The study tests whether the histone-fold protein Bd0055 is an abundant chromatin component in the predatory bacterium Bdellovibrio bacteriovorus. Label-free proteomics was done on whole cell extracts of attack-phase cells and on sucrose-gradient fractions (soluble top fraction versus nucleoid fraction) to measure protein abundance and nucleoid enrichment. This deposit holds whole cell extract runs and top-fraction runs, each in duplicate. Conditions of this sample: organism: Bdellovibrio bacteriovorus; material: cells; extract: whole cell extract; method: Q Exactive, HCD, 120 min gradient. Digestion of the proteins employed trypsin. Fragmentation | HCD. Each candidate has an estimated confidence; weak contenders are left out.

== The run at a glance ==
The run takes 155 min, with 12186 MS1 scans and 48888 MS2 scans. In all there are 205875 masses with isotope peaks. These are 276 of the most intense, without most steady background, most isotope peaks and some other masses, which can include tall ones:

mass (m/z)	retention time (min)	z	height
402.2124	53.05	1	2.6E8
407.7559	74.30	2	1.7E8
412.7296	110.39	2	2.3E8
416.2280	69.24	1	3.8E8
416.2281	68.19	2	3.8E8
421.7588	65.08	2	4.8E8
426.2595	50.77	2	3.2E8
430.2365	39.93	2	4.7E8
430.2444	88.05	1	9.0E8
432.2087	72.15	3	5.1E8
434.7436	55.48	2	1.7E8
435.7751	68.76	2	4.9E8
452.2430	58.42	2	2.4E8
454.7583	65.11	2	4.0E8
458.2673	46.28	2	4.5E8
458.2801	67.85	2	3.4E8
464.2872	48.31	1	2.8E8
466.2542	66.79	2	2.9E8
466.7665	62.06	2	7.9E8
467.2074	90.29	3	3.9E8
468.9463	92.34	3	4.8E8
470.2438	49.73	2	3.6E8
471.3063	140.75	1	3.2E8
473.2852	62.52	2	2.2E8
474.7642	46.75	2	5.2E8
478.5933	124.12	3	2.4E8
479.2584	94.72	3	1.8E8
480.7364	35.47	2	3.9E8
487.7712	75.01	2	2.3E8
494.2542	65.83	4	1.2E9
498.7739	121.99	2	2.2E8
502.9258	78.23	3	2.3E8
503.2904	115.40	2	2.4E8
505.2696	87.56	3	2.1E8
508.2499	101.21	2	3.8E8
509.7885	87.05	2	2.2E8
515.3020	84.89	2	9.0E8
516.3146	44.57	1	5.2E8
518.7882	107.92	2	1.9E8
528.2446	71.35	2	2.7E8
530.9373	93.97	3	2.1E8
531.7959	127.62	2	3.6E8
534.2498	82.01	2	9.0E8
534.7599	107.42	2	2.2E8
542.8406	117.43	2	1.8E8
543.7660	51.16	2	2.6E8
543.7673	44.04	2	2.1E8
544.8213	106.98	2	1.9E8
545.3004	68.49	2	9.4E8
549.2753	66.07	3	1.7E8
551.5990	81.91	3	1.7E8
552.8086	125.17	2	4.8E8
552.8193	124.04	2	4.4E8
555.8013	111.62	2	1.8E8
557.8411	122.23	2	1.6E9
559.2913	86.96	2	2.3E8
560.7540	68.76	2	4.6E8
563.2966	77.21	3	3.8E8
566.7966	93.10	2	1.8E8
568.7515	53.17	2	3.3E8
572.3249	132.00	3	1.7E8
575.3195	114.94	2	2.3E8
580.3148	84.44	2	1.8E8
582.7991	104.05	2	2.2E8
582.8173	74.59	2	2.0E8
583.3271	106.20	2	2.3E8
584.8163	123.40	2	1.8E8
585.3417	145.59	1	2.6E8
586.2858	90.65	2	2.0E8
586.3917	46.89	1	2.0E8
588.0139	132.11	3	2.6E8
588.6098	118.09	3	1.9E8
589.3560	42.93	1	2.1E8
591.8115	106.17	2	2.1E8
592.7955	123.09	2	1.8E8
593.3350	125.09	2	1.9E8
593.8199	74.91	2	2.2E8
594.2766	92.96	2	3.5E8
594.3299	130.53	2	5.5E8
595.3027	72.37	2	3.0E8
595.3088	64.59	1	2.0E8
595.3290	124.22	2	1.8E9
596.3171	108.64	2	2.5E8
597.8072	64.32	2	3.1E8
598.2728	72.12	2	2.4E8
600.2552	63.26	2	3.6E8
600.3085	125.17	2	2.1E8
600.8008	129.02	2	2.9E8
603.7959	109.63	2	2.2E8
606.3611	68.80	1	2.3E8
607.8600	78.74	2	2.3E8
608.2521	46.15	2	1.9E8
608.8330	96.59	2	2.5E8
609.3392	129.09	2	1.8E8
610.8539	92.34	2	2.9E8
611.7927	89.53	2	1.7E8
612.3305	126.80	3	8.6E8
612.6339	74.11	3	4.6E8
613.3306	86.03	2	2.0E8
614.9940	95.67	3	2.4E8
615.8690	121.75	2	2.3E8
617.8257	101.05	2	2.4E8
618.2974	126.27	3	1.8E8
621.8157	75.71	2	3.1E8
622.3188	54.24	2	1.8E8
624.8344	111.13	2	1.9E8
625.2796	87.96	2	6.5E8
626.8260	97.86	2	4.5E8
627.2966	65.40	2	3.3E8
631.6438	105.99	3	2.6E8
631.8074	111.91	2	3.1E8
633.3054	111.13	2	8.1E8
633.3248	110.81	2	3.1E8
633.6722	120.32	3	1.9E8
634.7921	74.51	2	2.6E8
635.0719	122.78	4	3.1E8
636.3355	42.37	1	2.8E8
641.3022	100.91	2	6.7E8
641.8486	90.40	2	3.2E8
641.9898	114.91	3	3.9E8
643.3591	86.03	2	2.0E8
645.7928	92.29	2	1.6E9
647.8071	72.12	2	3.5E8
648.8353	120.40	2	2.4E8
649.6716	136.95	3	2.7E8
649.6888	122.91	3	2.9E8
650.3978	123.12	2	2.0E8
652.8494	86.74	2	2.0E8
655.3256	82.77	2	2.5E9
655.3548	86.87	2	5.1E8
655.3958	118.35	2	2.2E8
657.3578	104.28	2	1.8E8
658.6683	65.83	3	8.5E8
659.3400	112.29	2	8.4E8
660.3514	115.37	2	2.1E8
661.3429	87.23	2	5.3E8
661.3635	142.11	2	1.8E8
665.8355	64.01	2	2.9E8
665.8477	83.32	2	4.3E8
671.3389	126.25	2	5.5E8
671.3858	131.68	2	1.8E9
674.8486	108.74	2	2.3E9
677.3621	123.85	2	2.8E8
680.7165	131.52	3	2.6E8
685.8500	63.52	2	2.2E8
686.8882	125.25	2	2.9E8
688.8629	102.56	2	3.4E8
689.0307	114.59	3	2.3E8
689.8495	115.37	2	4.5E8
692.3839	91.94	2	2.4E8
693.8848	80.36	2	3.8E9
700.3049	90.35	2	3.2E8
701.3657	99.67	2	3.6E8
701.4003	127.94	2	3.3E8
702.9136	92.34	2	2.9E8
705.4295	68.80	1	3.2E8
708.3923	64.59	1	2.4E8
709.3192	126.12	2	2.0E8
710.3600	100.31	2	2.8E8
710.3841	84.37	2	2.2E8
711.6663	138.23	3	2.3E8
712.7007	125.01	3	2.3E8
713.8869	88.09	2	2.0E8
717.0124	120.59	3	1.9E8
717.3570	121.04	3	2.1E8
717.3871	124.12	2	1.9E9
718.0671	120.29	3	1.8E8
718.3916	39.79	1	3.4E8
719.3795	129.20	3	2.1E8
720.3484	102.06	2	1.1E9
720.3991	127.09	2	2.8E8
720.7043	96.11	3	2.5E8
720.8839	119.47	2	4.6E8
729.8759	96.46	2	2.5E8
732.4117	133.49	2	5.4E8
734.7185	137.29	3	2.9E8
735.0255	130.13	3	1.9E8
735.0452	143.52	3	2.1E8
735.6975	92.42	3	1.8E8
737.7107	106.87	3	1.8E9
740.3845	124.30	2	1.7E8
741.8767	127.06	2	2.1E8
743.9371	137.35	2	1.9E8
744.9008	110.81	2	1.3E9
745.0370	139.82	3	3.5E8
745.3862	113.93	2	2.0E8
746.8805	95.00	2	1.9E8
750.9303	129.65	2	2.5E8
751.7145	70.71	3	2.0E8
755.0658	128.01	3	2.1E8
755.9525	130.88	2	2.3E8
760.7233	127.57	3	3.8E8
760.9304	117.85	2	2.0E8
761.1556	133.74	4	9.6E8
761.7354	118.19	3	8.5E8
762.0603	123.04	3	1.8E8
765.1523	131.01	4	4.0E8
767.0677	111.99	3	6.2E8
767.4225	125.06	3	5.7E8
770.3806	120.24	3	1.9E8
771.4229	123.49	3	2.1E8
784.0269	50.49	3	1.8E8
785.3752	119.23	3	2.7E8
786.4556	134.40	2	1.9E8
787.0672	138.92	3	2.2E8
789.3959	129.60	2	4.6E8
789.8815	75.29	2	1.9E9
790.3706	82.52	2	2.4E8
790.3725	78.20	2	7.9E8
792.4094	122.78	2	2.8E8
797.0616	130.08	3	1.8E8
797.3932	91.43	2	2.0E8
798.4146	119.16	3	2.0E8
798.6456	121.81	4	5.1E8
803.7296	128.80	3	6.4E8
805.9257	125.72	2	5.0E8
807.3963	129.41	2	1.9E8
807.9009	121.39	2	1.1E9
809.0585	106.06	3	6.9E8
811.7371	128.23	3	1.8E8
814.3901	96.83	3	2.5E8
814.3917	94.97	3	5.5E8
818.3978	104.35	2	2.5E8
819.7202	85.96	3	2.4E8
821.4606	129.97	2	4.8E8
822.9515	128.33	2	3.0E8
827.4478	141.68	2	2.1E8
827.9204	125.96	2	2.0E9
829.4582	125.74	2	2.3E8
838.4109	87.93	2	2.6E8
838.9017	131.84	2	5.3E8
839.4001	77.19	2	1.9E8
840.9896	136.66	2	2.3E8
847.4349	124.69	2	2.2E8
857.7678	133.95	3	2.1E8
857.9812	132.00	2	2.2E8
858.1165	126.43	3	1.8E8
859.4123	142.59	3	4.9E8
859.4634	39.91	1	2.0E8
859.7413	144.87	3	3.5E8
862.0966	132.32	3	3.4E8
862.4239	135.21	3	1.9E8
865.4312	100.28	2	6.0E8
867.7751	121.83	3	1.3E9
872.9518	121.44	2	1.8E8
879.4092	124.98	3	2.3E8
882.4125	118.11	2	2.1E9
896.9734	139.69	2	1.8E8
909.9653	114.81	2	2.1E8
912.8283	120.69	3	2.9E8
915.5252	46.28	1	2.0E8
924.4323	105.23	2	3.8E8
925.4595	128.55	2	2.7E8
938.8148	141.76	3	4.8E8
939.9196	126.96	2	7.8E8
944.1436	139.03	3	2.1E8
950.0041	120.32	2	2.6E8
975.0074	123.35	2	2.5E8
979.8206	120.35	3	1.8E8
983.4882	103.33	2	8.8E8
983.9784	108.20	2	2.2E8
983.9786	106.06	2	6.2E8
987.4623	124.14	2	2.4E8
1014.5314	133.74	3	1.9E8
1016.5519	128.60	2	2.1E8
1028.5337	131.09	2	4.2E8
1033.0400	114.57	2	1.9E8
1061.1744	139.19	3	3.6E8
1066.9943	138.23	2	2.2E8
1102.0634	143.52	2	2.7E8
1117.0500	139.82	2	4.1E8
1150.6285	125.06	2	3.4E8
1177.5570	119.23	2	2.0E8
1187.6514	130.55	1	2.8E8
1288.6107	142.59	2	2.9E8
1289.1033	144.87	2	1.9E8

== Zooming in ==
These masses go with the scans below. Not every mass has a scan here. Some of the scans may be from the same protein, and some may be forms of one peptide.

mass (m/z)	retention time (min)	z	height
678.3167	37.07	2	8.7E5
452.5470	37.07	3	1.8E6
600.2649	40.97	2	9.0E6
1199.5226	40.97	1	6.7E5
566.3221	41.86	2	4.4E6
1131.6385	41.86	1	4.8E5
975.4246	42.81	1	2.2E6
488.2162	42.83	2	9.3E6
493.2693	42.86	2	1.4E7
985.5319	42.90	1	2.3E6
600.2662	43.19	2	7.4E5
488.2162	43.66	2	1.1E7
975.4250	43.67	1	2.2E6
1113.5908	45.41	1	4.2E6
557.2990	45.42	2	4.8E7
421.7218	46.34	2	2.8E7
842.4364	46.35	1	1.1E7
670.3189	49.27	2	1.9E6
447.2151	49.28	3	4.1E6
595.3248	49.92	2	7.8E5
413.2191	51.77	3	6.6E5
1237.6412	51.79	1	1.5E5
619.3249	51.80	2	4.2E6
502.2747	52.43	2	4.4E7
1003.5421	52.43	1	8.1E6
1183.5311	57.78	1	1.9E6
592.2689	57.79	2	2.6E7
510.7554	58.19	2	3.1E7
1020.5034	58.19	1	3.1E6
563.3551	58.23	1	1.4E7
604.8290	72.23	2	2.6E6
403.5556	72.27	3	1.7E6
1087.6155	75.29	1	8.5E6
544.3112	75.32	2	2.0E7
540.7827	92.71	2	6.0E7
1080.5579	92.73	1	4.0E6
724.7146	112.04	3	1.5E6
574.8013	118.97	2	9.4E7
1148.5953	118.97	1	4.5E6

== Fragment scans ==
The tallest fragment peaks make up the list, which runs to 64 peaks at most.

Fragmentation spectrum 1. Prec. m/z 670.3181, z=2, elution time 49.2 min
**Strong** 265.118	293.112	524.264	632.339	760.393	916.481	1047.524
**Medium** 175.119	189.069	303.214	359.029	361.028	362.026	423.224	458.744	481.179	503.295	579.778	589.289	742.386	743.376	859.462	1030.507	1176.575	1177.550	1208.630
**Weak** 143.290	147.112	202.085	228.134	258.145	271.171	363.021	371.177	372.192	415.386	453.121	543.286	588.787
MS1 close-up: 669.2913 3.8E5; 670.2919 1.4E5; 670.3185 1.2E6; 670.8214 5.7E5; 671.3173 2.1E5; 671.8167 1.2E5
What each peak is: {"175.119": "y1", "303.214": "y2", "503.295": "y4", "632.339": "y5", "760.393": "y6", "859.462": "y7", "916.481": "y8", "458.744": "y8 2+", "1047.524": "y9", "524.264": "y9 2+", "1176.575": "y10", "588.787": "y10 2+", "293.112": "b2", "481.179": "b4", "742.386": "y6-H2O", "743.376": "y6-NH3", "372.192": "y6-NH3 2+", "1030.507": "y9-NH3", "579.778": "y10-H2O 2+", "265.118": "a2", "189.069": "internal MG", "228.134": "internal VQ", "258.145": "internal EK", "589.289": "y10 2+ isotope"}
Peptide call: YEMGVQEAEKR
Confidence in the match: 99%
Competing matches: none in contention
From: peptidylprolyl isomerase (ppiD, Q6MRQ5)

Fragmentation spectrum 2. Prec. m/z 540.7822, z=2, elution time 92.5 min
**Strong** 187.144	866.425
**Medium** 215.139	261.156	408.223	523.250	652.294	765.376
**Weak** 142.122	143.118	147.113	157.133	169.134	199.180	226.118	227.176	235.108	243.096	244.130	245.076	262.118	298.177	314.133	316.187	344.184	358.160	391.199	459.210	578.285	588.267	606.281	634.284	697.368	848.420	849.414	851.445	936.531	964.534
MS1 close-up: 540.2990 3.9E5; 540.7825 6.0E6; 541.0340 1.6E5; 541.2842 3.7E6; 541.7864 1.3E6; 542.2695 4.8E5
What each peak is: {"147.113": "y1", "261.156": "y2", "408.223": "y3", "523.250": "y4", "652.294": "y5", "765.376": "y6", "866.425": "y7", "215.139": "b2", "316.187": "b3", "244.130": "y2-NH3", "391.199": "y3-NH3", "634.284": "y5-H2O", "848.420": "y7-H2O", "298.177": "b3-H2O", "187.144": "a2", "245.076": "internal ED", "262.118": "internal FN", "344.184": "internal TLE", "358.160": "internal LED", "459.210": "internal TLED"}
Peptide call: TITLEDFNK
Confidence in the match: 99%
Competing matches: none in contention
From: peptidylprolyl isomerase (ppiD, Q6MRQ5)

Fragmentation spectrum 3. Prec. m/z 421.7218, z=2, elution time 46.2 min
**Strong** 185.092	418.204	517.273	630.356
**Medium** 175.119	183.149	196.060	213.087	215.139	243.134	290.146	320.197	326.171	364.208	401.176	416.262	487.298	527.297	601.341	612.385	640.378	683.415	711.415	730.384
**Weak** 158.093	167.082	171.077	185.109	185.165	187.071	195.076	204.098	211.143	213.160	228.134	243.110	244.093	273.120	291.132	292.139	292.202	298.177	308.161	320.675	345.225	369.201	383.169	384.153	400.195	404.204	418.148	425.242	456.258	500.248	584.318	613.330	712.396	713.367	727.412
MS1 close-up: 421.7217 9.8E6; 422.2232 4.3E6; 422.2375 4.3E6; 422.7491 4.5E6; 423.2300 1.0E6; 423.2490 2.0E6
What each peak is: {"175.119": "y1", "290.146": "y2", "418.204": "y3", "517.273": "y4", "630.356": "y5", "727.412": "y6", "364.208": "y6 2+", "213.087": "b2", "326.171": "b3", "425.242": "b4", "158.093": "y1-NH3", "273.120": "y2-NH3", "400.195": "y3-H2O", "401.176": "y3-NH3", "500.248": "y4-NH3", "613.330": "y5-NH3", "195.076": "b2-H2O", "308.161": "b3-H2O", "185.092": "a2", "298.177": "a3", "183.149": "internal PI-CO", "185.165": "internal IV-CO", "211.143": "internal PI", "213.160": "internal IV", "228.134": "internal VQ", "244.093": "internal QD"}
Peptide call: DPIVQDR
Confidence in the match: 99%
Competing matches: none in contention
From: peptidylprolyl isomerase (ppiD, Q6MRQ5)

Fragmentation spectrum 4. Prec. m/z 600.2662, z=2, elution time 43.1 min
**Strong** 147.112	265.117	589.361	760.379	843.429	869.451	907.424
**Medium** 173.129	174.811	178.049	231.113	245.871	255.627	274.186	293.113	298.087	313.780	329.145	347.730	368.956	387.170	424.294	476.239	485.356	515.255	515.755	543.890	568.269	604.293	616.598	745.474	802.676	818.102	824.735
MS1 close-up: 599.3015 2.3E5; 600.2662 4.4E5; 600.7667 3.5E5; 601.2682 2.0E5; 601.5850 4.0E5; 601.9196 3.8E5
What each peak is: {"147.112": "y1", "476.239": "y4", "604.293": "y5", "760.379": "y7", "907.424": "y8", "293.113": "b2", "265.117": "a2", "568.269": "parent-CH4SO 2+", "329.145": "internal QEA"}
Peptide call: YEM[Oxidation]GVQEAEK
Confidence in the match: 99%
Competing matches: none in contention
From: peptidylprolyl isomerase (ppiD, Q6MRQ5)

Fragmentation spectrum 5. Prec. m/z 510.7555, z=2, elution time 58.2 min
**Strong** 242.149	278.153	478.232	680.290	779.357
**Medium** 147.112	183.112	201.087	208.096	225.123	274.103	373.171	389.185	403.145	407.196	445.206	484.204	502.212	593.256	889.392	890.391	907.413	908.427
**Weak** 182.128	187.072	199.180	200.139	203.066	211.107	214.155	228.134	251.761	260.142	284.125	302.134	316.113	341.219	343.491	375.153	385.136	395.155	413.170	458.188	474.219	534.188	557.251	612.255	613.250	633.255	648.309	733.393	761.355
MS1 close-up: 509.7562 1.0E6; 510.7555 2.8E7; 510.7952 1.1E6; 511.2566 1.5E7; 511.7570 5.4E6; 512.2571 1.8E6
What each peak is: {"147.112": "y1", "278.153": "y2", "407.196": "y3", "478.232": "y4", "593.256": "y5", "680.290": "y6", "779.357": "y7", "907.413": "y8", "242.149": "b2", "341.219": "b3", "260.142": "y2-H2O", "389.185": "y3-H2O", "761.355": "y7-H2O", "890.391": "y8-NH3", "445.206": "y8-H2O 2+", "225.123": "b2-NH3", "214.155": "a2", "187.072": "internal DA", "200.139": "internal QV-CO", "201.087": "internal AE", "203.066": "internal SD", "228.134": "internal QV", "274.103": "internal SDA", "284.125": "internal VSD-H2O", "302.134": "internal VSD", "316.113": "internal DAE", "373.171": "internal VSDA", "403.145": "internal SDAE"}
Peptide call: IQVSDAEMK
Confidence in the match: 99%
Competing matches: none in contention
From: peptidylprolyl isomerase (ppiD, Q6MRQ5)

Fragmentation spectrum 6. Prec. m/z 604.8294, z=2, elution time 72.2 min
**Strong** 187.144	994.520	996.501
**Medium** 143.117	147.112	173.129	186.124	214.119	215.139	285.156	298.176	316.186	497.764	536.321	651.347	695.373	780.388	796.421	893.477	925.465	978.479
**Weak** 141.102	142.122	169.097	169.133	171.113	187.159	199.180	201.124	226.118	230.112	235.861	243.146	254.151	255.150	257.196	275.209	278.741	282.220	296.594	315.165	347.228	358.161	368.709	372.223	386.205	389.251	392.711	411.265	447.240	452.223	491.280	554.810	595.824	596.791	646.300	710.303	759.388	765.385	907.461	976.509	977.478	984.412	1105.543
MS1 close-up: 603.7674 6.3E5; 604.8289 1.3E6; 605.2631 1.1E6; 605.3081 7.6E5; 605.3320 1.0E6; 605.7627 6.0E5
Relative to scan 2, the neutral mass is about 128.09 Da heavier. Recurring here: scan 2's b2, b3 and y1. Moved by the same mass: scan 2's y2 to 389.251 (y3 here), y3 to 536.321 (y4 here), y4 to 651.347 (y5 here), y5 to 780.388 (y6 here), y6 to 893.477 (y7 here).
What each peak is: {"147.112": "y1", "275.209": "y2", "389.251": "y3", "536.321": "y4", "651.347": "y5", "780.388": "y6", "893.477": "y7", "447.240": "y7 2+", "994.520": "y8", "497.764": "y8 2+", "215.139": "b2", "316.186": "b3", "257.196": "y2-H2O", "372.223": "y3-NH3", "976.509": "y8-H2O", "298.176": "b3-H2O", "411.265": "b4-H2O", "187.144": "a2", "595.824": "parent-H2O 2+", "243.146": "internal NK", "358.161": "internal LED"}
Peptide call: TITLEDFNKK
Confidence in the match: 99%
Competing matches: none in contention
From: peptidylprolyl isomerase (ppiD, Q6MRQ5)
Likely also present: NVAETGFGSSLK [z=2] - b2 214.119, b3 285.156, y3 347.228, y5 491.280, y7 695.373, y8 796.421, y9 925.465, y10 996.501

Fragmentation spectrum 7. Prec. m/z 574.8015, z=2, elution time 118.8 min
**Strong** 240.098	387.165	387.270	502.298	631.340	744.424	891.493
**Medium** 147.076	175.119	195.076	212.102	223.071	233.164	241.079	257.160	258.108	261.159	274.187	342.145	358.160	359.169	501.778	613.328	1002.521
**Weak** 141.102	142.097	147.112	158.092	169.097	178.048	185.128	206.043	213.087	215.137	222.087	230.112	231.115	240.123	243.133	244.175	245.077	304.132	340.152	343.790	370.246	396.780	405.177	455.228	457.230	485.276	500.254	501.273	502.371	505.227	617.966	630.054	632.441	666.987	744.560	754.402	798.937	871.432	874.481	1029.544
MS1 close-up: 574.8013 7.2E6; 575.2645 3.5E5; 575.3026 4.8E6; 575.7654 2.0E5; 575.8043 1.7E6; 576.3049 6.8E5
What each peak is: {"175.119": "y1", "274.187": "y2", "387.270": "y3", "502.298": "y4", "631.340": "y5", "744.424": "y6", "891.493": "y7", "258.108": "b2", "405.177": "b3", "158.092": "y1-NH3", "257.160": "y2-NH3", "370.246": "y3-NH3", "485.276": "y4-NH3", "613.328": "y5-H2O", "1002.521": "y8-NH3", "501.273": "y8-H2O 2+", "240.098": "b2-H2O", "241.079": "b2-NH3", "387.165": "b3-H2O", "500.254": "b4-H2O", "230.112": "a2", "215.137": "internal LE-CO", "233.164": "internal FL-CO", "243.133": "internal LE", "245.077": "internal ED", "261.159": "internal FL", "340.152": "internal LED-H2O", "358.160": "internal LED", "457.230": "internal EDLV", "505.227": "internal FLED"}
Peptide call: EQFLEDLVR
Confidence in the match: 99%
Competing matches: none in contention
From: peptidylprolyl isomerase (ppiD, Q6MRQ5)

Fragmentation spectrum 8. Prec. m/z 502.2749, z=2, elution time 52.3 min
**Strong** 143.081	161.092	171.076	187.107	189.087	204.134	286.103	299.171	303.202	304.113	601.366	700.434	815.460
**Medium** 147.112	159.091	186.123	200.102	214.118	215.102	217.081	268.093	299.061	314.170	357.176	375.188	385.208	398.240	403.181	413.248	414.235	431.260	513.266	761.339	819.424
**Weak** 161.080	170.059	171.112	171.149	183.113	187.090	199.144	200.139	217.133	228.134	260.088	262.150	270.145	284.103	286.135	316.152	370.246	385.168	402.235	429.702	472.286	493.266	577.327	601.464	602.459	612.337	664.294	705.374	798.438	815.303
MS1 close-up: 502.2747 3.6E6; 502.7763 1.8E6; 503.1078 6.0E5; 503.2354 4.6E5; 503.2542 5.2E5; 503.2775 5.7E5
What each peak is: {"147.112": "y1", "204.134": "y2", "303.202": "y3", "431.260": "y4", "601.366": "y6", "700.434": "y7", "815.460": "y8", "189.087": "b2", "304.113": "b3", "403.181": "b4", "186.123": "y2-H2O", "187.107": "y2-NH3", "413.248": "y4-H2O", "414.235": "y4-NH3", "798.438": "y8-NH3", "171.076": "b2-H2O", "286.103": "b3-H2O", "385.168": "b4-H2O", "161.092": "a2", "375.188": "a4", "493.266": "parent-H2O 2+", "171.112": "internal VA", "171.149": "internal VV-CO", "199.144": "internal VV", "200.102": "internal AQ", "200.139": "internal QV-CO", "215.102": "internal DV", "217.081": "internal TD", "228.134": "internal QV", "299.171": "internal VAQ", "314.170": "internal DVV", "316.152": "internal TDV", "385.208": "internal DVVA", "398.240": "internal VVAQ"}
Peptide call: STDVVAQVGK
Confidence in the match: 99%
Competing matches: none in contention
From: peptidylprolyl isomerase (ppiD, Q6MRQ5)

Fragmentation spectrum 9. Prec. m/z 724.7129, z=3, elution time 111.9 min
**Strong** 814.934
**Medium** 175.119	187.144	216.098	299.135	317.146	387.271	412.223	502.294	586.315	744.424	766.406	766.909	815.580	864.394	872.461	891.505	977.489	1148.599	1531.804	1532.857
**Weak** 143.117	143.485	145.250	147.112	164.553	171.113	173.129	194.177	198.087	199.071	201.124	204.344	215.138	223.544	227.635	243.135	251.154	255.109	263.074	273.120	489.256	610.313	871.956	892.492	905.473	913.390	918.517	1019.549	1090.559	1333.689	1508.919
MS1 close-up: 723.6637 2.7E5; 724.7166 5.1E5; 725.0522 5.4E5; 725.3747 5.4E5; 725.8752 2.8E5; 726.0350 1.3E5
Compared with scan 7, the neutral mass is about 1023.53 Da heavier. Recurring here: that scan's y1, y3, y4 and y6.
What each peak is: {"175.119": "y1", "387.271": "y3", "502.294": "y4", "744.424": "y6", "1019.549": "y8", "1148.599": "y9", "1531.804": "y12", "766.406": "y12 2+", "814.934": "y13 2+", "871.956": "y14 2+", "216.098": "b2", "317.146": "b3", "243.135": "y4-NH3 2+", "198.087": "b2-H2O", "199.071": "b2-NH3", "299.135": "b3-H2O", "412.223": "b4-H2O", "187.144": "internal TI-CO", "215.138": "internal TI", "766.909": "y12 2+ isotope", "872.461": "y14 2+ isotope"}
Peptide call: SQTINPPTK[Carbamidomethyl]EQFLEDLVR
Confidence in the match: 75%
Competing matches: something unlisted, 25%
From: peptidylprolyl isomerase (ppiD, Q6MRQ5), if the peptide is right

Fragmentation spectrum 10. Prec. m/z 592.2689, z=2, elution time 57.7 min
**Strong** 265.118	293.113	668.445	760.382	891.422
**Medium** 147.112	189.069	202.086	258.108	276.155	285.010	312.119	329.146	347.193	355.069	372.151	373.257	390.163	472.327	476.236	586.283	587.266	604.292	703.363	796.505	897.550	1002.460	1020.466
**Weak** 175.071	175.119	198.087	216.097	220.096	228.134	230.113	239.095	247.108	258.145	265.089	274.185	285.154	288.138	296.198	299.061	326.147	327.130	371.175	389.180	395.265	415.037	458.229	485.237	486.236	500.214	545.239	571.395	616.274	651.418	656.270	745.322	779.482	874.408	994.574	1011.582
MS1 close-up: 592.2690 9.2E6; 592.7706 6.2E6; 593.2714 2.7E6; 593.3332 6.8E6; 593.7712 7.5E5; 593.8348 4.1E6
Relative to scan 4, this peptide measures about 15.99 Da lighter. Shared peaks include that scan's b2, y1, y4, y5 and y7. Shifted by that mass: that scan's y8 to 891.422.
What each peak is: {"147.112": "y1", "276.155": "y2", "347.193": "y3", "476.236": "y4", "604.292": "y5", "703.363": "y6", "760.382": "y7", "891.422": "y8", "1020.466": "y9", "293.113": "b2", "258.145": "y2-H2O", "586.283": "y5-H2O", "587.266": "y5-NH3", "1002.460": "y9-H2O", "265.118": "a2", "189.069": "internal MG", "228.134": "internal VQ", "230.113": "internal QE-CO", "258.108": "internal QE", "285.154": "internal GVQ", "288.138": "internal MGV", "329.146": "internal QEA"}
Peptide call: YEMGVQEAEK
Confidence in the match: 99%
Competing matches: none in contention
From: peptidylprolyl isomerase (ppiD, Q6MRQ5)

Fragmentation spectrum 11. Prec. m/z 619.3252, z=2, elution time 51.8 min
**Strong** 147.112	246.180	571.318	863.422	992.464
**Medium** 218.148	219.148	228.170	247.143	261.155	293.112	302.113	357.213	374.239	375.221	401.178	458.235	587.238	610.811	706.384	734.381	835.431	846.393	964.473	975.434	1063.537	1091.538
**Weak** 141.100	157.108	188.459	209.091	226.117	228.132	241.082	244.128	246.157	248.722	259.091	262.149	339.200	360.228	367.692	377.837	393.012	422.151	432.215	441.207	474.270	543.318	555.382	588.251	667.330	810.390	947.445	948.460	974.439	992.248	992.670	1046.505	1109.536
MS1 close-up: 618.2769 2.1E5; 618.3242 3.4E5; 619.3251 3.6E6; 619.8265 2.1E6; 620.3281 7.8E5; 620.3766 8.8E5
What each peak is: {"147.112": "y1", "246.180": "y2", "375.221": "y3", "667.330": "y5", "458.235": "b4", "571.318": "b5", "734.381": "b6", "367.692": "b6 2+", "863.422": "b7", "432.215": "b7 2+", "992.464": "b8", "1091.538": "b9", "228.170": "y2-H2O", "357.213": "y3-H2O", "441.207": "b4-NH3", "846.393": "b7-NH3", "975.434": "b8-NH3", "706.384": "a6", "835.431": "a7", "964.473": "a8", "1063.537": "a9", "610.811": "parent-NH3 2+", "241.082": "internal EE-H2O", "259.091": "internal EE", "293.112": "internal YE", "422.151": "internal YEE"}
Peptide call: RATEIYEEVK
Confidence in the match: 99%
Competing matches: none in contention
From: peptidylprolyl isomerase (ppiD, Q6MRQ5)

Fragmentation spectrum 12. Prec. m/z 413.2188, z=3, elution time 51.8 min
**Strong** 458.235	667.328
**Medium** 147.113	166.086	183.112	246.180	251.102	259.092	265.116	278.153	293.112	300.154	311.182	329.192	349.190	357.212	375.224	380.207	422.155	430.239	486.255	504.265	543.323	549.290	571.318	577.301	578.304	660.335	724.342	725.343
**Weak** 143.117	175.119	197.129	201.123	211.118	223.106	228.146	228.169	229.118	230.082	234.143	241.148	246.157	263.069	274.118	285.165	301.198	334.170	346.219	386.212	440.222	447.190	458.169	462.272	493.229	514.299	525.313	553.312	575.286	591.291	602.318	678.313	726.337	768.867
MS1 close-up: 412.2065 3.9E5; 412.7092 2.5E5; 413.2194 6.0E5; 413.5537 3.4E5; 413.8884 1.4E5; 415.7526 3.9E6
Same neutral mass as scan 11, in a different charge state and at about the same time. The peaks in common include scan 11's b4, b5, y1, y2, y3 and y5.
What each peak is: {"147.113": "y1", "246.180": "y2", "375.224": "y3", "504.265": "y4", "667.328": "y5", "334.170": "y5 2+", "228.146": "b2", "329.192": "b3", "458.235": "b4", "571.318": "b5", "228.169": "y2-H2O", "357.212": "y3-H2O", "486.255": "y4-H2O", "211.118": "b2-NH3", "311.182": "b3-H2O", "440.222": "b4-H2O", "553.312": "b5-H2O", "301.198": "a3", "430.239": "a4", "543.323": "a5", "201.123": "internal EV-CO", "229.118": "internal EV", "259.092": "internal EE", "265.116": "internal YE-CO", "293.112": "internal YE", "422.155": "internal YEE"}
Peptide call: RATEIYEEVK
Confidence in the match: 99%
Competing matches: none in contention
From: peptidylprolyl isomerase (ppiD, Q6MRQ5)

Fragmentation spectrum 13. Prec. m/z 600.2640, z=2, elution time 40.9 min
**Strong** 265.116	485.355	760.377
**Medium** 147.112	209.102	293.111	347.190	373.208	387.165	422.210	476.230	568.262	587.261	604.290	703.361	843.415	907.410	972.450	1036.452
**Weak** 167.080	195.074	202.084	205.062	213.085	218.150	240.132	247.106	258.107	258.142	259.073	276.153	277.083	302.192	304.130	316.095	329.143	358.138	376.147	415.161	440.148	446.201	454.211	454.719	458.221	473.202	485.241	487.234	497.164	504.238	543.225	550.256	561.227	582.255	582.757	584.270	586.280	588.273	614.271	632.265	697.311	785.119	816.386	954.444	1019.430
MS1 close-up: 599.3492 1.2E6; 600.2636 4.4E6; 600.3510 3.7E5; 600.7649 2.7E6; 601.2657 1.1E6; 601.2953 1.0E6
Same precursor as scan 4, but 2 min earlier. Shared peaks include that scan's b2, y1, y4, y5, y7 and y8.
What each peak is: {"147.112": "y1", "276.153": "y2", "347.190": "y3", "476.230": "y4", "604.290": "y5", "703.361": "y6", "760.377": "y7", "907.410": "y8", "454.211": "y8 2+", "1036.452": "y9", "293.111": "b2", "440.148": "b3", "497.164": "b4", "258.142": "y2-H2O", "458.221": "y4-H2O", "586.280": "y5-H2O", "587.261": "y5-NH3", "843.415": "y8-CH4SO", "422.210": "y8-CH4SO 2+", "972.450": "y9-CH4SO", "1019.430": "y9-NH3", "376.147": "b3-CH4SO", "265.116": "a2", "568.262": "parent-CH4SO 2+", "205.062": "internal M[Oxidation]G", "258.107": "internal QE", "259.073": "internal EM[Oxidation]-H2O", "277.083": "internal EM[Oxidation]", "304.130": "internal M[Oxidation]GV", "329.143": "internal QEA"}
Peptide call: YEM[Oxidation]GVQEAEK
Confidence in the match: 99%
Competing matches: none in contention
From: peptidylprolyl isomerase (ppiD, Q6MRQ5)

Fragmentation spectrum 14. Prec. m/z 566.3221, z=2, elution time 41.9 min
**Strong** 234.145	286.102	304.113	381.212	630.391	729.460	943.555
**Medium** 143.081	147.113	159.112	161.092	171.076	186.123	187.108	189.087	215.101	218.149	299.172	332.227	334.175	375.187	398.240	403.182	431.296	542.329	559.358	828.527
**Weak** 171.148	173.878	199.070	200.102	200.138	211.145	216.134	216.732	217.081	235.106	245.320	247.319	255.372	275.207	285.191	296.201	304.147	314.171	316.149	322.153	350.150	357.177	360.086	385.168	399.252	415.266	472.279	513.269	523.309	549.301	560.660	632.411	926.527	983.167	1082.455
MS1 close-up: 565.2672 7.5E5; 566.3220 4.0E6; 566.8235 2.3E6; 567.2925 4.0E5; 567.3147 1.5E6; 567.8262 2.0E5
Relative to scan 8, this peptide measures about 128.09 Da heavier. The peaks in common include scan 8's b2, b3, b4 and y1. Shifted by that mass: that scan's y2 to 332.227 (y3 here), y3 to 431.296 (y4 here), y4 to 559.358 (y5 here), y6 to 729.460 (y7 here), y7 to 828.527 (y8 here).
What each peak is: {"147.113": "y1", "275.207": "y2", "332.227": "y3", "431.296": "y4", "559.358": "y5", "630.391": "y6", "729.460": "y7", "828.527": "y8", "943.555": "y9", "472.279": "y9 2+", "189.087": "b2", "304.113": "b3", "403.182": "b4", "542.329": "y5-NH3", "926.527": "y9-NH3", "171.076": "b2-H2O", "286.102": "b3-H2O", "385.168": "b4-H2O", "161.092": "a2", "375.187": "a4", "186.123": "internal GK", "187.108": "internal DV-CO", "199.070": "internal TD-H2O", "200.102": "internal AQ", "215.101": "internal DV", "217.081": "internal TD", "285.191": "internal VGK", "299.172": "internal VAQ", "314.171": "internal DVV", "316.149": "internal TDV", "398.240": "internal VVAQ"}
Peptide call: STDVVAQVGKK
Confidence in the match: 99%
Competing matches: none in contention
From: peptidylprolyl isomerase (ppiD, Q6MRQ5)

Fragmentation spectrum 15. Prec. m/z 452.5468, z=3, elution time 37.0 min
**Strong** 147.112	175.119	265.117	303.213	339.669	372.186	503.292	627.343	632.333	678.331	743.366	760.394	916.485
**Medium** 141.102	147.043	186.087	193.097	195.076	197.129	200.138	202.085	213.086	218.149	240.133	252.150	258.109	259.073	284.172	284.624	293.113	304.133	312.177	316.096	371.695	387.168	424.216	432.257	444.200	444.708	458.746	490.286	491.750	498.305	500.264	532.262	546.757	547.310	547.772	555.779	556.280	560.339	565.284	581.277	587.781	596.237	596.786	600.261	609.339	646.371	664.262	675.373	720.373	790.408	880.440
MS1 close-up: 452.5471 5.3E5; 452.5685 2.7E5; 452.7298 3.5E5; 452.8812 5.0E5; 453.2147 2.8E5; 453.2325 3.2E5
Against scan 1, this peptide measures about 16.00 Da heavier. The peaks in common include that scan's b2, y1, y2, y4, y5, y6, y8 and y8 2+. Moved by the same mass, divided by the ion's charge: scan 1's y9 2+ to 532.262, y10 2+ to 596.786.
What each peak is: {"175.119": "y1", "303.213": "y2", "432.257": "y3", "503.292": "y4", "252.150": "y4 2+", "632.333": "y5", "760.394": "y6", "916.485": "y8", "458.746": "y8 2+", "532.262": "y9 2+", "596.786": "y10 2+", "293.113": "b2", "596.237": "b5", "743.366": "y6-NH3", "371.695": "y6-H2O 2+", "372.186": "y6-NH3 2+", "500.264": "y9-CH4SO 2+", "587.781": "y10-H2O 2+", "265.117": "a2", "258.109": "internal QE", "304.133": "internal M[Oxidation]GV"}
Peptide call: YEM[Oxidation]GVQEAEKR
Confidence in the match: 99%
Competing matches: none in contention
From: peptidylprolyl isomerase (ppiD, Q6MRQ5)

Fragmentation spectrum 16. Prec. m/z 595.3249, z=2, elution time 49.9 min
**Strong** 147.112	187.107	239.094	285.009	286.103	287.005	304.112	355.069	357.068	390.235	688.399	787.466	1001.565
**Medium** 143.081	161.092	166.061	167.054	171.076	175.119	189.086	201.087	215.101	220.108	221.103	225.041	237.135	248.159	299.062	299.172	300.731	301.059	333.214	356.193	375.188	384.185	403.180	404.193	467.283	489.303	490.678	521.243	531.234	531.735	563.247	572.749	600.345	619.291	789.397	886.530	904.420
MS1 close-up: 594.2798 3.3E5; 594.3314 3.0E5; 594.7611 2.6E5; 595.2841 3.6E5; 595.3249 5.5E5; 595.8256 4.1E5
Compared with scan 14, this peptide measures about 58.01 Da heavier. Shared peaks include scan 14's b2, b3, b4 and y1. Shifted by that mass: that scan's y2 to 333.214, y3 to 390.235, y4 to 489.303, y6 to 688.399, y7 to 787.466.
What each peak is: {"147.112": "y1", "333.214": "y2", "390.235": "y3", "489.303": "y4", "688.399": "y6", "787.466": "y7", "886.530": "y8", "1001.565": "y9", "189.086": "b2", "304.112": "b3", "403.180": "b4", "600.345": "y5-NH3", "171.076": "b2-H2O", "286.103": "b3-H2O", "161.092": "a2", "375.188": "a4", "187.107": "internal DV-CO", "215.101": "internal DV", "299.172": "internal VAQ", "356.193": "internal AQVG"}
Peptide call: STDVVAQVGK[Carboxymethyl]K
Confidence in the match: 70%
Competing matches: STDVVAQVGKK[Carboxymethyl], 5%; something unlisted, 25%
From: peptidylprolyl isomerase (ppiD, Q6MRQ5), if the peptide is right

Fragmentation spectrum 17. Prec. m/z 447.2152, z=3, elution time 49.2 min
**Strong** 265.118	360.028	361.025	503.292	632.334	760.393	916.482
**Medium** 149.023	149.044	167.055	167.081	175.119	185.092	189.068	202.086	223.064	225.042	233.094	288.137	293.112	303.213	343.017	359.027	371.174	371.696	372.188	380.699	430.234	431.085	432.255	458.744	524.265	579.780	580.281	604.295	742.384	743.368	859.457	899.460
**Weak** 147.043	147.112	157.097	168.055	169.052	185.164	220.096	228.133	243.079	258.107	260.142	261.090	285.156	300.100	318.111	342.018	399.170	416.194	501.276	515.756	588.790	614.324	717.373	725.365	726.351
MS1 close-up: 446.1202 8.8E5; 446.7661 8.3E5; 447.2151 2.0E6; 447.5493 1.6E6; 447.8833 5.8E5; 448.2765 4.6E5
Same neutral mass as scan 1, at another charge and at about the same time. Shared peaks include that scan's y4, y5, y6, y7, y8, y8 2+, y9 2+ and y10 2+.
What each peak is: {"175.119": "y1", "303.213": "y2", "432.255": "y3", "503.292": "y4", "632.334": "y5", "760.393": "y6", "380.699": "y6 2+", "859.457": "y7", "430.234": "y7 2+", "916.482": "y8", "458.744": "y8 2+", "524.265": "y9 2+", "588.790": "y10 2+", "293.112": "b2", "614.324": "y5-H2O", "742.384": "y6-H2O", "743.368": "y6-NH3", "371.696": "y6-H2O 2+", "372.188": "y6-NH3 2+", "899.460": "y8-NH3", "515.756": "y9-NH3 2+", "579.780": "y10-H2O 2+", "265.118": "a2", "157.097": "internal GV", "189.068": "internal MG", "228.133": "internal VQ", "233.094": "internal EM-CO", "243.079": "internal EM-H2O", "258.107": "internal QE", "261.090": "internal EM", "285.156": "internal GVQ", "288.137": "internal MGV", "300.100": "internal EMG-H2O", "318.111": "internal EMG", "416.194": "internal MGVQ", "580.281": "y10-H2O 2+ isotope"}
Peptide call: YEMGVQEAEKR
Confidence in the match: 99%
Competing matches: none in contention
From: peptidylprolyl isomerase (ppiD, Q6MRQ5)

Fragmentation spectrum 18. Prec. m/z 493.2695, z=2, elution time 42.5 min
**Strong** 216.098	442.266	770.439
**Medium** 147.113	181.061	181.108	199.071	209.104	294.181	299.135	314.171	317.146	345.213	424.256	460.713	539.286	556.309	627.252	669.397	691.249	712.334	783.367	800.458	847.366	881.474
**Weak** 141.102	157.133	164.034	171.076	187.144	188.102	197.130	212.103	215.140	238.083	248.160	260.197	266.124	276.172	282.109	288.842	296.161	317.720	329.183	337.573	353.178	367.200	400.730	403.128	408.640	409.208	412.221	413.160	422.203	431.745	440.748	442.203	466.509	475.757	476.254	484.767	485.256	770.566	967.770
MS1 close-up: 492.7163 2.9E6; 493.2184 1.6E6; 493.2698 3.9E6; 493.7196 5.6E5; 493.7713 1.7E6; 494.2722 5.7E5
What each peak is: {"147.113": "y1", "248.160": "y2", "345.213": "y3", "442.266": "y4", "556.309": "y5", "669.397": "y6", "770.439": "y7", "216.098": "b2", "317.146": "b3", "424.256": "y4-H2O", "539.286": "y5-NH3", "881.474": "y8-NH3", "440.748": "y8-H2O 2+", "199.071": "b2-NH3", "299.135": "b3-H2O", "412.221": "b4-H2O", "188.102": "a2", "187.144": "internal TI-CO", "197.130": "internal TI-H2O", "212.103": "internal NP", "215.140": "internal TI", "296.161": "internal PPT", "329.183": "internal TIN"}
Peptide call: SQTINPPTK
Confidence in the match: 99%
Competing matches: none in contention
From: peptidylprolyl isomerase (ppiD, Q6MRQ5)
Likely also present: HAGM[Oxidation]YDFK [z=2] - b2 209.104, b3 266.124, y2 294.181, y3 409.208, b4 413.160, b6 691.249, y7 847.366

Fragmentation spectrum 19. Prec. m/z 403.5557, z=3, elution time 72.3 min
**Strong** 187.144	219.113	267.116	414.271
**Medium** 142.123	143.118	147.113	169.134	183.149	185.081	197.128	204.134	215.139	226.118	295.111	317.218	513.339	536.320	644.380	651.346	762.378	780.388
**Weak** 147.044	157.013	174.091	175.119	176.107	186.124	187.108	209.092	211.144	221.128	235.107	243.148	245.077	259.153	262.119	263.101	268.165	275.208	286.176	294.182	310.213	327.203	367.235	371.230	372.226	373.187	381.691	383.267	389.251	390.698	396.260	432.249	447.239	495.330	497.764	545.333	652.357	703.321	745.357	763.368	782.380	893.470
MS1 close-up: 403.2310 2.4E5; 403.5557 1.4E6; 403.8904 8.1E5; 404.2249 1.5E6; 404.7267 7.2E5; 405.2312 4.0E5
Same neutral mass as scan 6, at another charge and at about the same time. Shared peaks include that scan's y2, y3, y4, y5, y6, y7, y7 2+ and y8 2+.
What each peak is: {"147.113": "y1", "275.208": "y2", "389.251": "y3", "536.320": "y4", "651.346": "y5", "780.388": "y6", "390.698": "y6 2+", "893.470": "y7", "447.239": "y7 2+", "497.764": "y8 2+", "215.139": "b2", "372.226": "y3-NH3", "762.378": "y6-H2O", "763.368": "y6-NH3", "381.691": "y6-H2O 2+", "197.128": "b2-H2O", "187.144": "a2", "235.107": "internal DF-CO", "245.077": "internal ED", "262.119": "internal FN", "263.101": "internal DF"}
Peptide call: TITLEDFNKK
Confidence in the match: 99%
Competing matches: none in contention
From: peptidylprolyl isomerase (ppiD, Q6MRQ5)
Likely also present: YMVPIGK [z=2] - y2 204.134, b2 295.111, y3 317.218, y4 414.271, y5 513.339, y6 644.380

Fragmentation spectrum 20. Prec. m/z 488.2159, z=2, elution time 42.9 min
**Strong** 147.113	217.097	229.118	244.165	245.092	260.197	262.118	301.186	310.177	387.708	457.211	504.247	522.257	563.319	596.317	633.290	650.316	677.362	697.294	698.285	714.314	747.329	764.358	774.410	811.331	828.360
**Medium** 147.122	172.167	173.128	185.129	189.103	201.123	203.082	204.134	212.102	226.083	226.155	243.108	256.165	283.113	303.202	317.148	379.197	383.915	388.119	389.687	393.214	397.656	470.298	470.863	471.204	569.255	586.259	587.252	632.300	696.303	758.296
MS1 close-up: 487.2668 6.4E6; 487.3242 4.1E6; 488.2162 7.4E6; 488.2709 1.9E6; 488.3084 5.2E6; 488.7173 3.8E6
What each peak is: {"147.113": "y1", "310.177": "y2", "457.211": "y3", "586.259": "y4", "714.314": "y5", "828.360": "y6", "262.118": "b2", "393.214": "y3-CH4SO", "522.257": "y4-CH4SO", "650.316": "y5-CH4SO", "696.303": "y5-H2O", "697.294": "y5-NH3", "764.358": "y6-CH4SO", "811.331": "y6-NH3", "245.092": "b2-NH3"}
Peptide call: FNQEM[Oxidation]YK
Confidence in the match: 99%
Competing matches: none in contention
From: peptidylprolyl isomerase (ppiD, Q6MRQ5)

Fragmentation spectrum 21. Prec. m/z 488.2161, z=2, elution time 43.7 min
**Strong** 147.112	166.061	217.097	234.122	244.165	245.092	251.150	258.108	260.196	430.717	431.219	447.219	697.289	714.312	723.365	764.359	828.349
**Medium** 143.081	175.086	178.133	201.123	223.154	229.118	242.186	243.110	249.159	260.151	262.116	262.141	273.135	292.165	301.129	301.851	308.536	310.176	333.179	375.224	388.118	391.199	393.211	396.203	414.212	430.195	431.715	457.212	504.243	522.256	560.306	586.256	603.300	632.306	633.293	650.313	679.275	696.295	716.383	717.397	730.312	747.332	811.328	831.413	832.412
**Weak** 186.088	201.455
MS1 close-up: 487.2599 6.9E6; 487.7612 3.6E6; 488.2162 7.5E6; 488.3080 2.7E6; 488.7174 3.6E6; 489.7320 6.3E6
Same precursor as scan 20. Shared peaks include that scan's b2, y1, y2, y3, y4, y5 and y6.
What each peak is: {"147.112": "y1", "310.176": "y2", "457.212": "y3", "586.256": "y4", "714.312": "y5", "828.349": "y6", "262.116": "b2", "292.165": "y2-H2O", "393.211": "y3-CH4SO", "522.256": "y4-CH4SO", "650.313": "y5-CH4SO", "696.295": "y5-H2O", "697.289": "y5-NH3", "764.359": "y6-CH4SO", "811.328": "y6-NH3", "245.092": "b2-NH3", "234.122": "a2"}
Peptide call: FNQEM[Oxidation]YK
Confidence in the match: 99%
Competing matches: none in contention
From: peptidylprolyl isomerase (ppiD, Q6MRQ5)
Likely also present: IHYLNADK [z=2] - b2 251.150, y2 262.141, y3 333.179, b3 414.212, y4 447.219, y5 560.306, y6 723.365

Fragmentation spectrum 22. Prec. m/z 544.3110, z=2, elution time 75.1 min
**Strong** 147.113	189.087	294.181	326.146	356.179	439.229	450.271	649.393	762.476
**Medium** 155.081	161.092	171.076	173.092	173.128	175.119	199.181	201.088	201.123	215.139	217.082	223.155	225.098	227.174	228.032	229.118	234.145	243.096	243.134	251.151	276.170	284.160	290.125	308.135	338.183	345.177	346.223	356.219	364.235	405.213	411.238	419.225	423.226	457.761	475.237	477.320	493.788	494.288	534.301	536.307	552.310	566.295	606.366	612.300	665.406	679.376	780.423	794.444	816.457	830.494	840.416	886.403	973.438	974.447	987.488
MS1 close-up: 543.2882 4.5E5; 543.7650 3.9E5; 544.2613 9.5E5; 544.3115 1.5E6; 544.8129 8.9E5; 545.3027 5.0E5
What each peak is: {"147.113": "y1", "294.181": "y2", "423.226": "y3", "536.307": "y4", "649.393": "y5", "762.476": "y6", "450.271": "y7 2+", "493.788": "y8 2+", "189.087": "b2", "326.146": "b3", "439.229": "b4", "552.310": "b5", "794.444": "b7", "276.170": "y2-H2O", "405.213": "y3-H2O", "171.076": "b2-H2O", "308.135": "b3-H2O", "534.301": "b5-H2O", "161.092": "a2", "411.238": "a4", "199.181": "internal IL-CO", "215.139": "internal IE-CO", "223.155": "internal HI-CO", "225.098": "internal SH", "227.174": "internal IL", "243.134": "internal IE", "251.151": "internal HI", "338.183": "internal SHI", "356.219": "internal LIE", "364.235": "internal HIL", "477.320": "internal HILI"}
Peptide call: TSHILIEFK
Confidence in the match: 99%
Competing matches: none in contention
From: peptidylprolyl isomerase (ppiD, Q6MRQ5)

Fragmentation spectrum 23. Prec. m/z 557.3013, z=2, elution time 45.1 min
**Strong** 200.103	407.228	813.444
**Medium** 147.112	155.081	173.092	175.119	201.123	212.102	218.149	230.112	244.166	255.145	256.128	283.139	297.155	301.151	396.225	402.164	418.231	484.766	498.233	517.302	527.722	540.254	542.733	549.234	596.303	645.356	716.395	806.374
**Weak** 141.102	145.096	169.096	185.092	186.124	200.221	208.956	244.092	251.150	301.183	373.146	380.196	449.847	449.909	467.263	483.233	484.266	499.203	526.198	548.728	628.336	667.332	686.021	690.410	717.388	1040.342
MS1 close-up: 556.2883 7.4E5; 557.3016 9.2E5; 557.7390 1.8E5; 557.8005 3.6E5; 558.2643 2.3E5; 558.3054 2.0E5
What each peak is: {"147.112": "y1", "218.149": "y2", "418.231": "y4", "517.302": "y5", "645.356": "y6", "716.395": "y7", "813.444": "y8", "407.228": "y8 2+", "200.103": "b3", "301.151": "b4", "201.123": "y2-NH3", "628.336": "y6-NH3", "484.266": "y10-H2O 2+", "283.139": "b4-H2O", "380.196": "b5-H2O", "141.102": "internal PA-CO", "145.096": "internal AT-CO", "155.081": "internal AT-H2O", "169.096": "internal PA", "173.092": "internal AT", "212.102": "internal GAT-H2O", "230.112": "internal GAT", "297.155": "internal PAQ", "396.225": "internal PAQV", "467.263": "internal PAQVA", "596.303": "internal PAQVAE"}
Peptide call: AGATPAQVAEAK
Confidence in the match: 99%
Competing matches: none in contention
From: peptidylprolyl isomerase (ppiD, Q6MRQ5)

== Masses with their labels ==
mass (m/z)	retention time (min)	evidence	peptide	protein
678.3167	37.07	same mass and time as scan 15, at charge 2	YEM[Oxidation]GVQEAEKR	ppiD
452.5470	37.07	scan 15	YEM[Oxidation]GVQEAEKR	ppiD
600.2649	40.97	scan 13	YEM[Oxidation]GVQEAEK	ppiD
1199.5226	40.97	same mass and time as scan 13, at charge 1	YEM[Oxidation]GVQEAEK	ppiD
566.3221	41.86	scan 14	STDVVAQVGKK	ppiD
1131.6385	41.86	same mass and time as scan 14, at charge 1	STDVVAQVGKK	ppiD
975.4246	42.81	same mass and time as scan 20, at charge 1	FNQEM[Oxidation]YK	ppiD
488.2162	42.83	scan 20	FNQEM[Oxidation]YK	ppiD
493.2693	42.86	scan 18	SQTINPPTK	ppiD
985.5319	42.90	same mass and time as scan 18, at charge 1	SQTINPPTK	ppiD
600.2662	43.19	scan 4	YEM[Oxidation]GVQEAEK	ppiD
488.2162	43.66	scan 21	FNQEM[Oxidation]YK	ppiD
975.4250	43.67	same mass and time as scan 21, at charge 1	FNQEM[Oxidation]YK	ppiD
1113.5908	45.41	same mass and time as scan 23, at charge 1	AGATPAQVAEAK	ppiD
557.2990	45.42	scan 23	AGATPAQVAEAK	ppiD
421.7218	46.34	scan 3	DPIVQDR	ppiD
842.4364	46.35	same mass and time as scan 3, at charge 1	DPIVQDR	ppiD
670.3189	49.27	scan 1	YEMGVQEAEKR	ppiD
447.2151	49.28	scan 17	YEMGVQEAEKR	ppiD
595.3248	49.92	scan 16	STDVVAQVGK[Carboxymethyl]K (uncertain)	ppiD, if the peptide is right
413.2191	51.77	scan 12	RATEIYEEVK	ppiD
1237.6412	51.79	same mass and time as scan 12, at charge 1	RATEIYEEVK	ppiD
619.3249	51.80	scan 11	RATEIYEEVK	ppiD
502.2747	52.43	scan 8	STDVVAQVGK	ppiD
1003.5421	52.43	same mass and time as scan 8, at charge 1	STDVVAQVGK	ppiD
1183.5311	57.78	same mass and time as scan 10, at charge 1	YEMGVQEAEK	ppiD
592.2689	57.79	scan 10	YEMGVQEAEK	ppiD
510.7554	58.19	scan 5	IQVSDAEMK	ppiD
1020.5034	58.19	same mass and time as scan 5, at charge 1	IQVSDAEMK	ppiD
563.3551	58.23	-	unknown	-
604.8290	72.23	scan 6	TITLEDFNKK	ppiD
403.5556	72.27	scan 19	TITLEDFNKK	ppiD
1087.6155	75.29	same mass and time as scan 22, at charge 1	TSHILIEFK	ppiD
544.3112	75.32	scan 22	TSHILIEFK	ppiD
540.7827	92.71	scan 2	TITLEDFNK	ppiD
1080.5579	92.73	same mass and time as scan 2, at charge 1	TITLEDFNK	ppiD
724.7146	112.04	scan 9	SQTINPPTK[Carbamidomethyl]EQFLEDLVR (uncertain)	ppiD, if the peptide is right
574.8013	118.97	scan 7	EQFLEDLVR	ppiD
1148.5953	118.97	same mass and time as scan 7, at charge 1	EQFLEDLVR	ppiD

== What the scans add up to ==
- Scans 1, 2, 3, 4, 5, 6, 7, 8, 10, 11, 12, 13, 14, 15, 17, 18, 19, 20, 21, 22 and 23: 14 peptides of peptidylprolyl isomerase (ppiD, Q6MRQ5). These scans cover residues 20-40, 46-74, 79-92, 106-114, 125-145 and 147-156 of its 269 residues. Scans 9 and 16 may belong here too.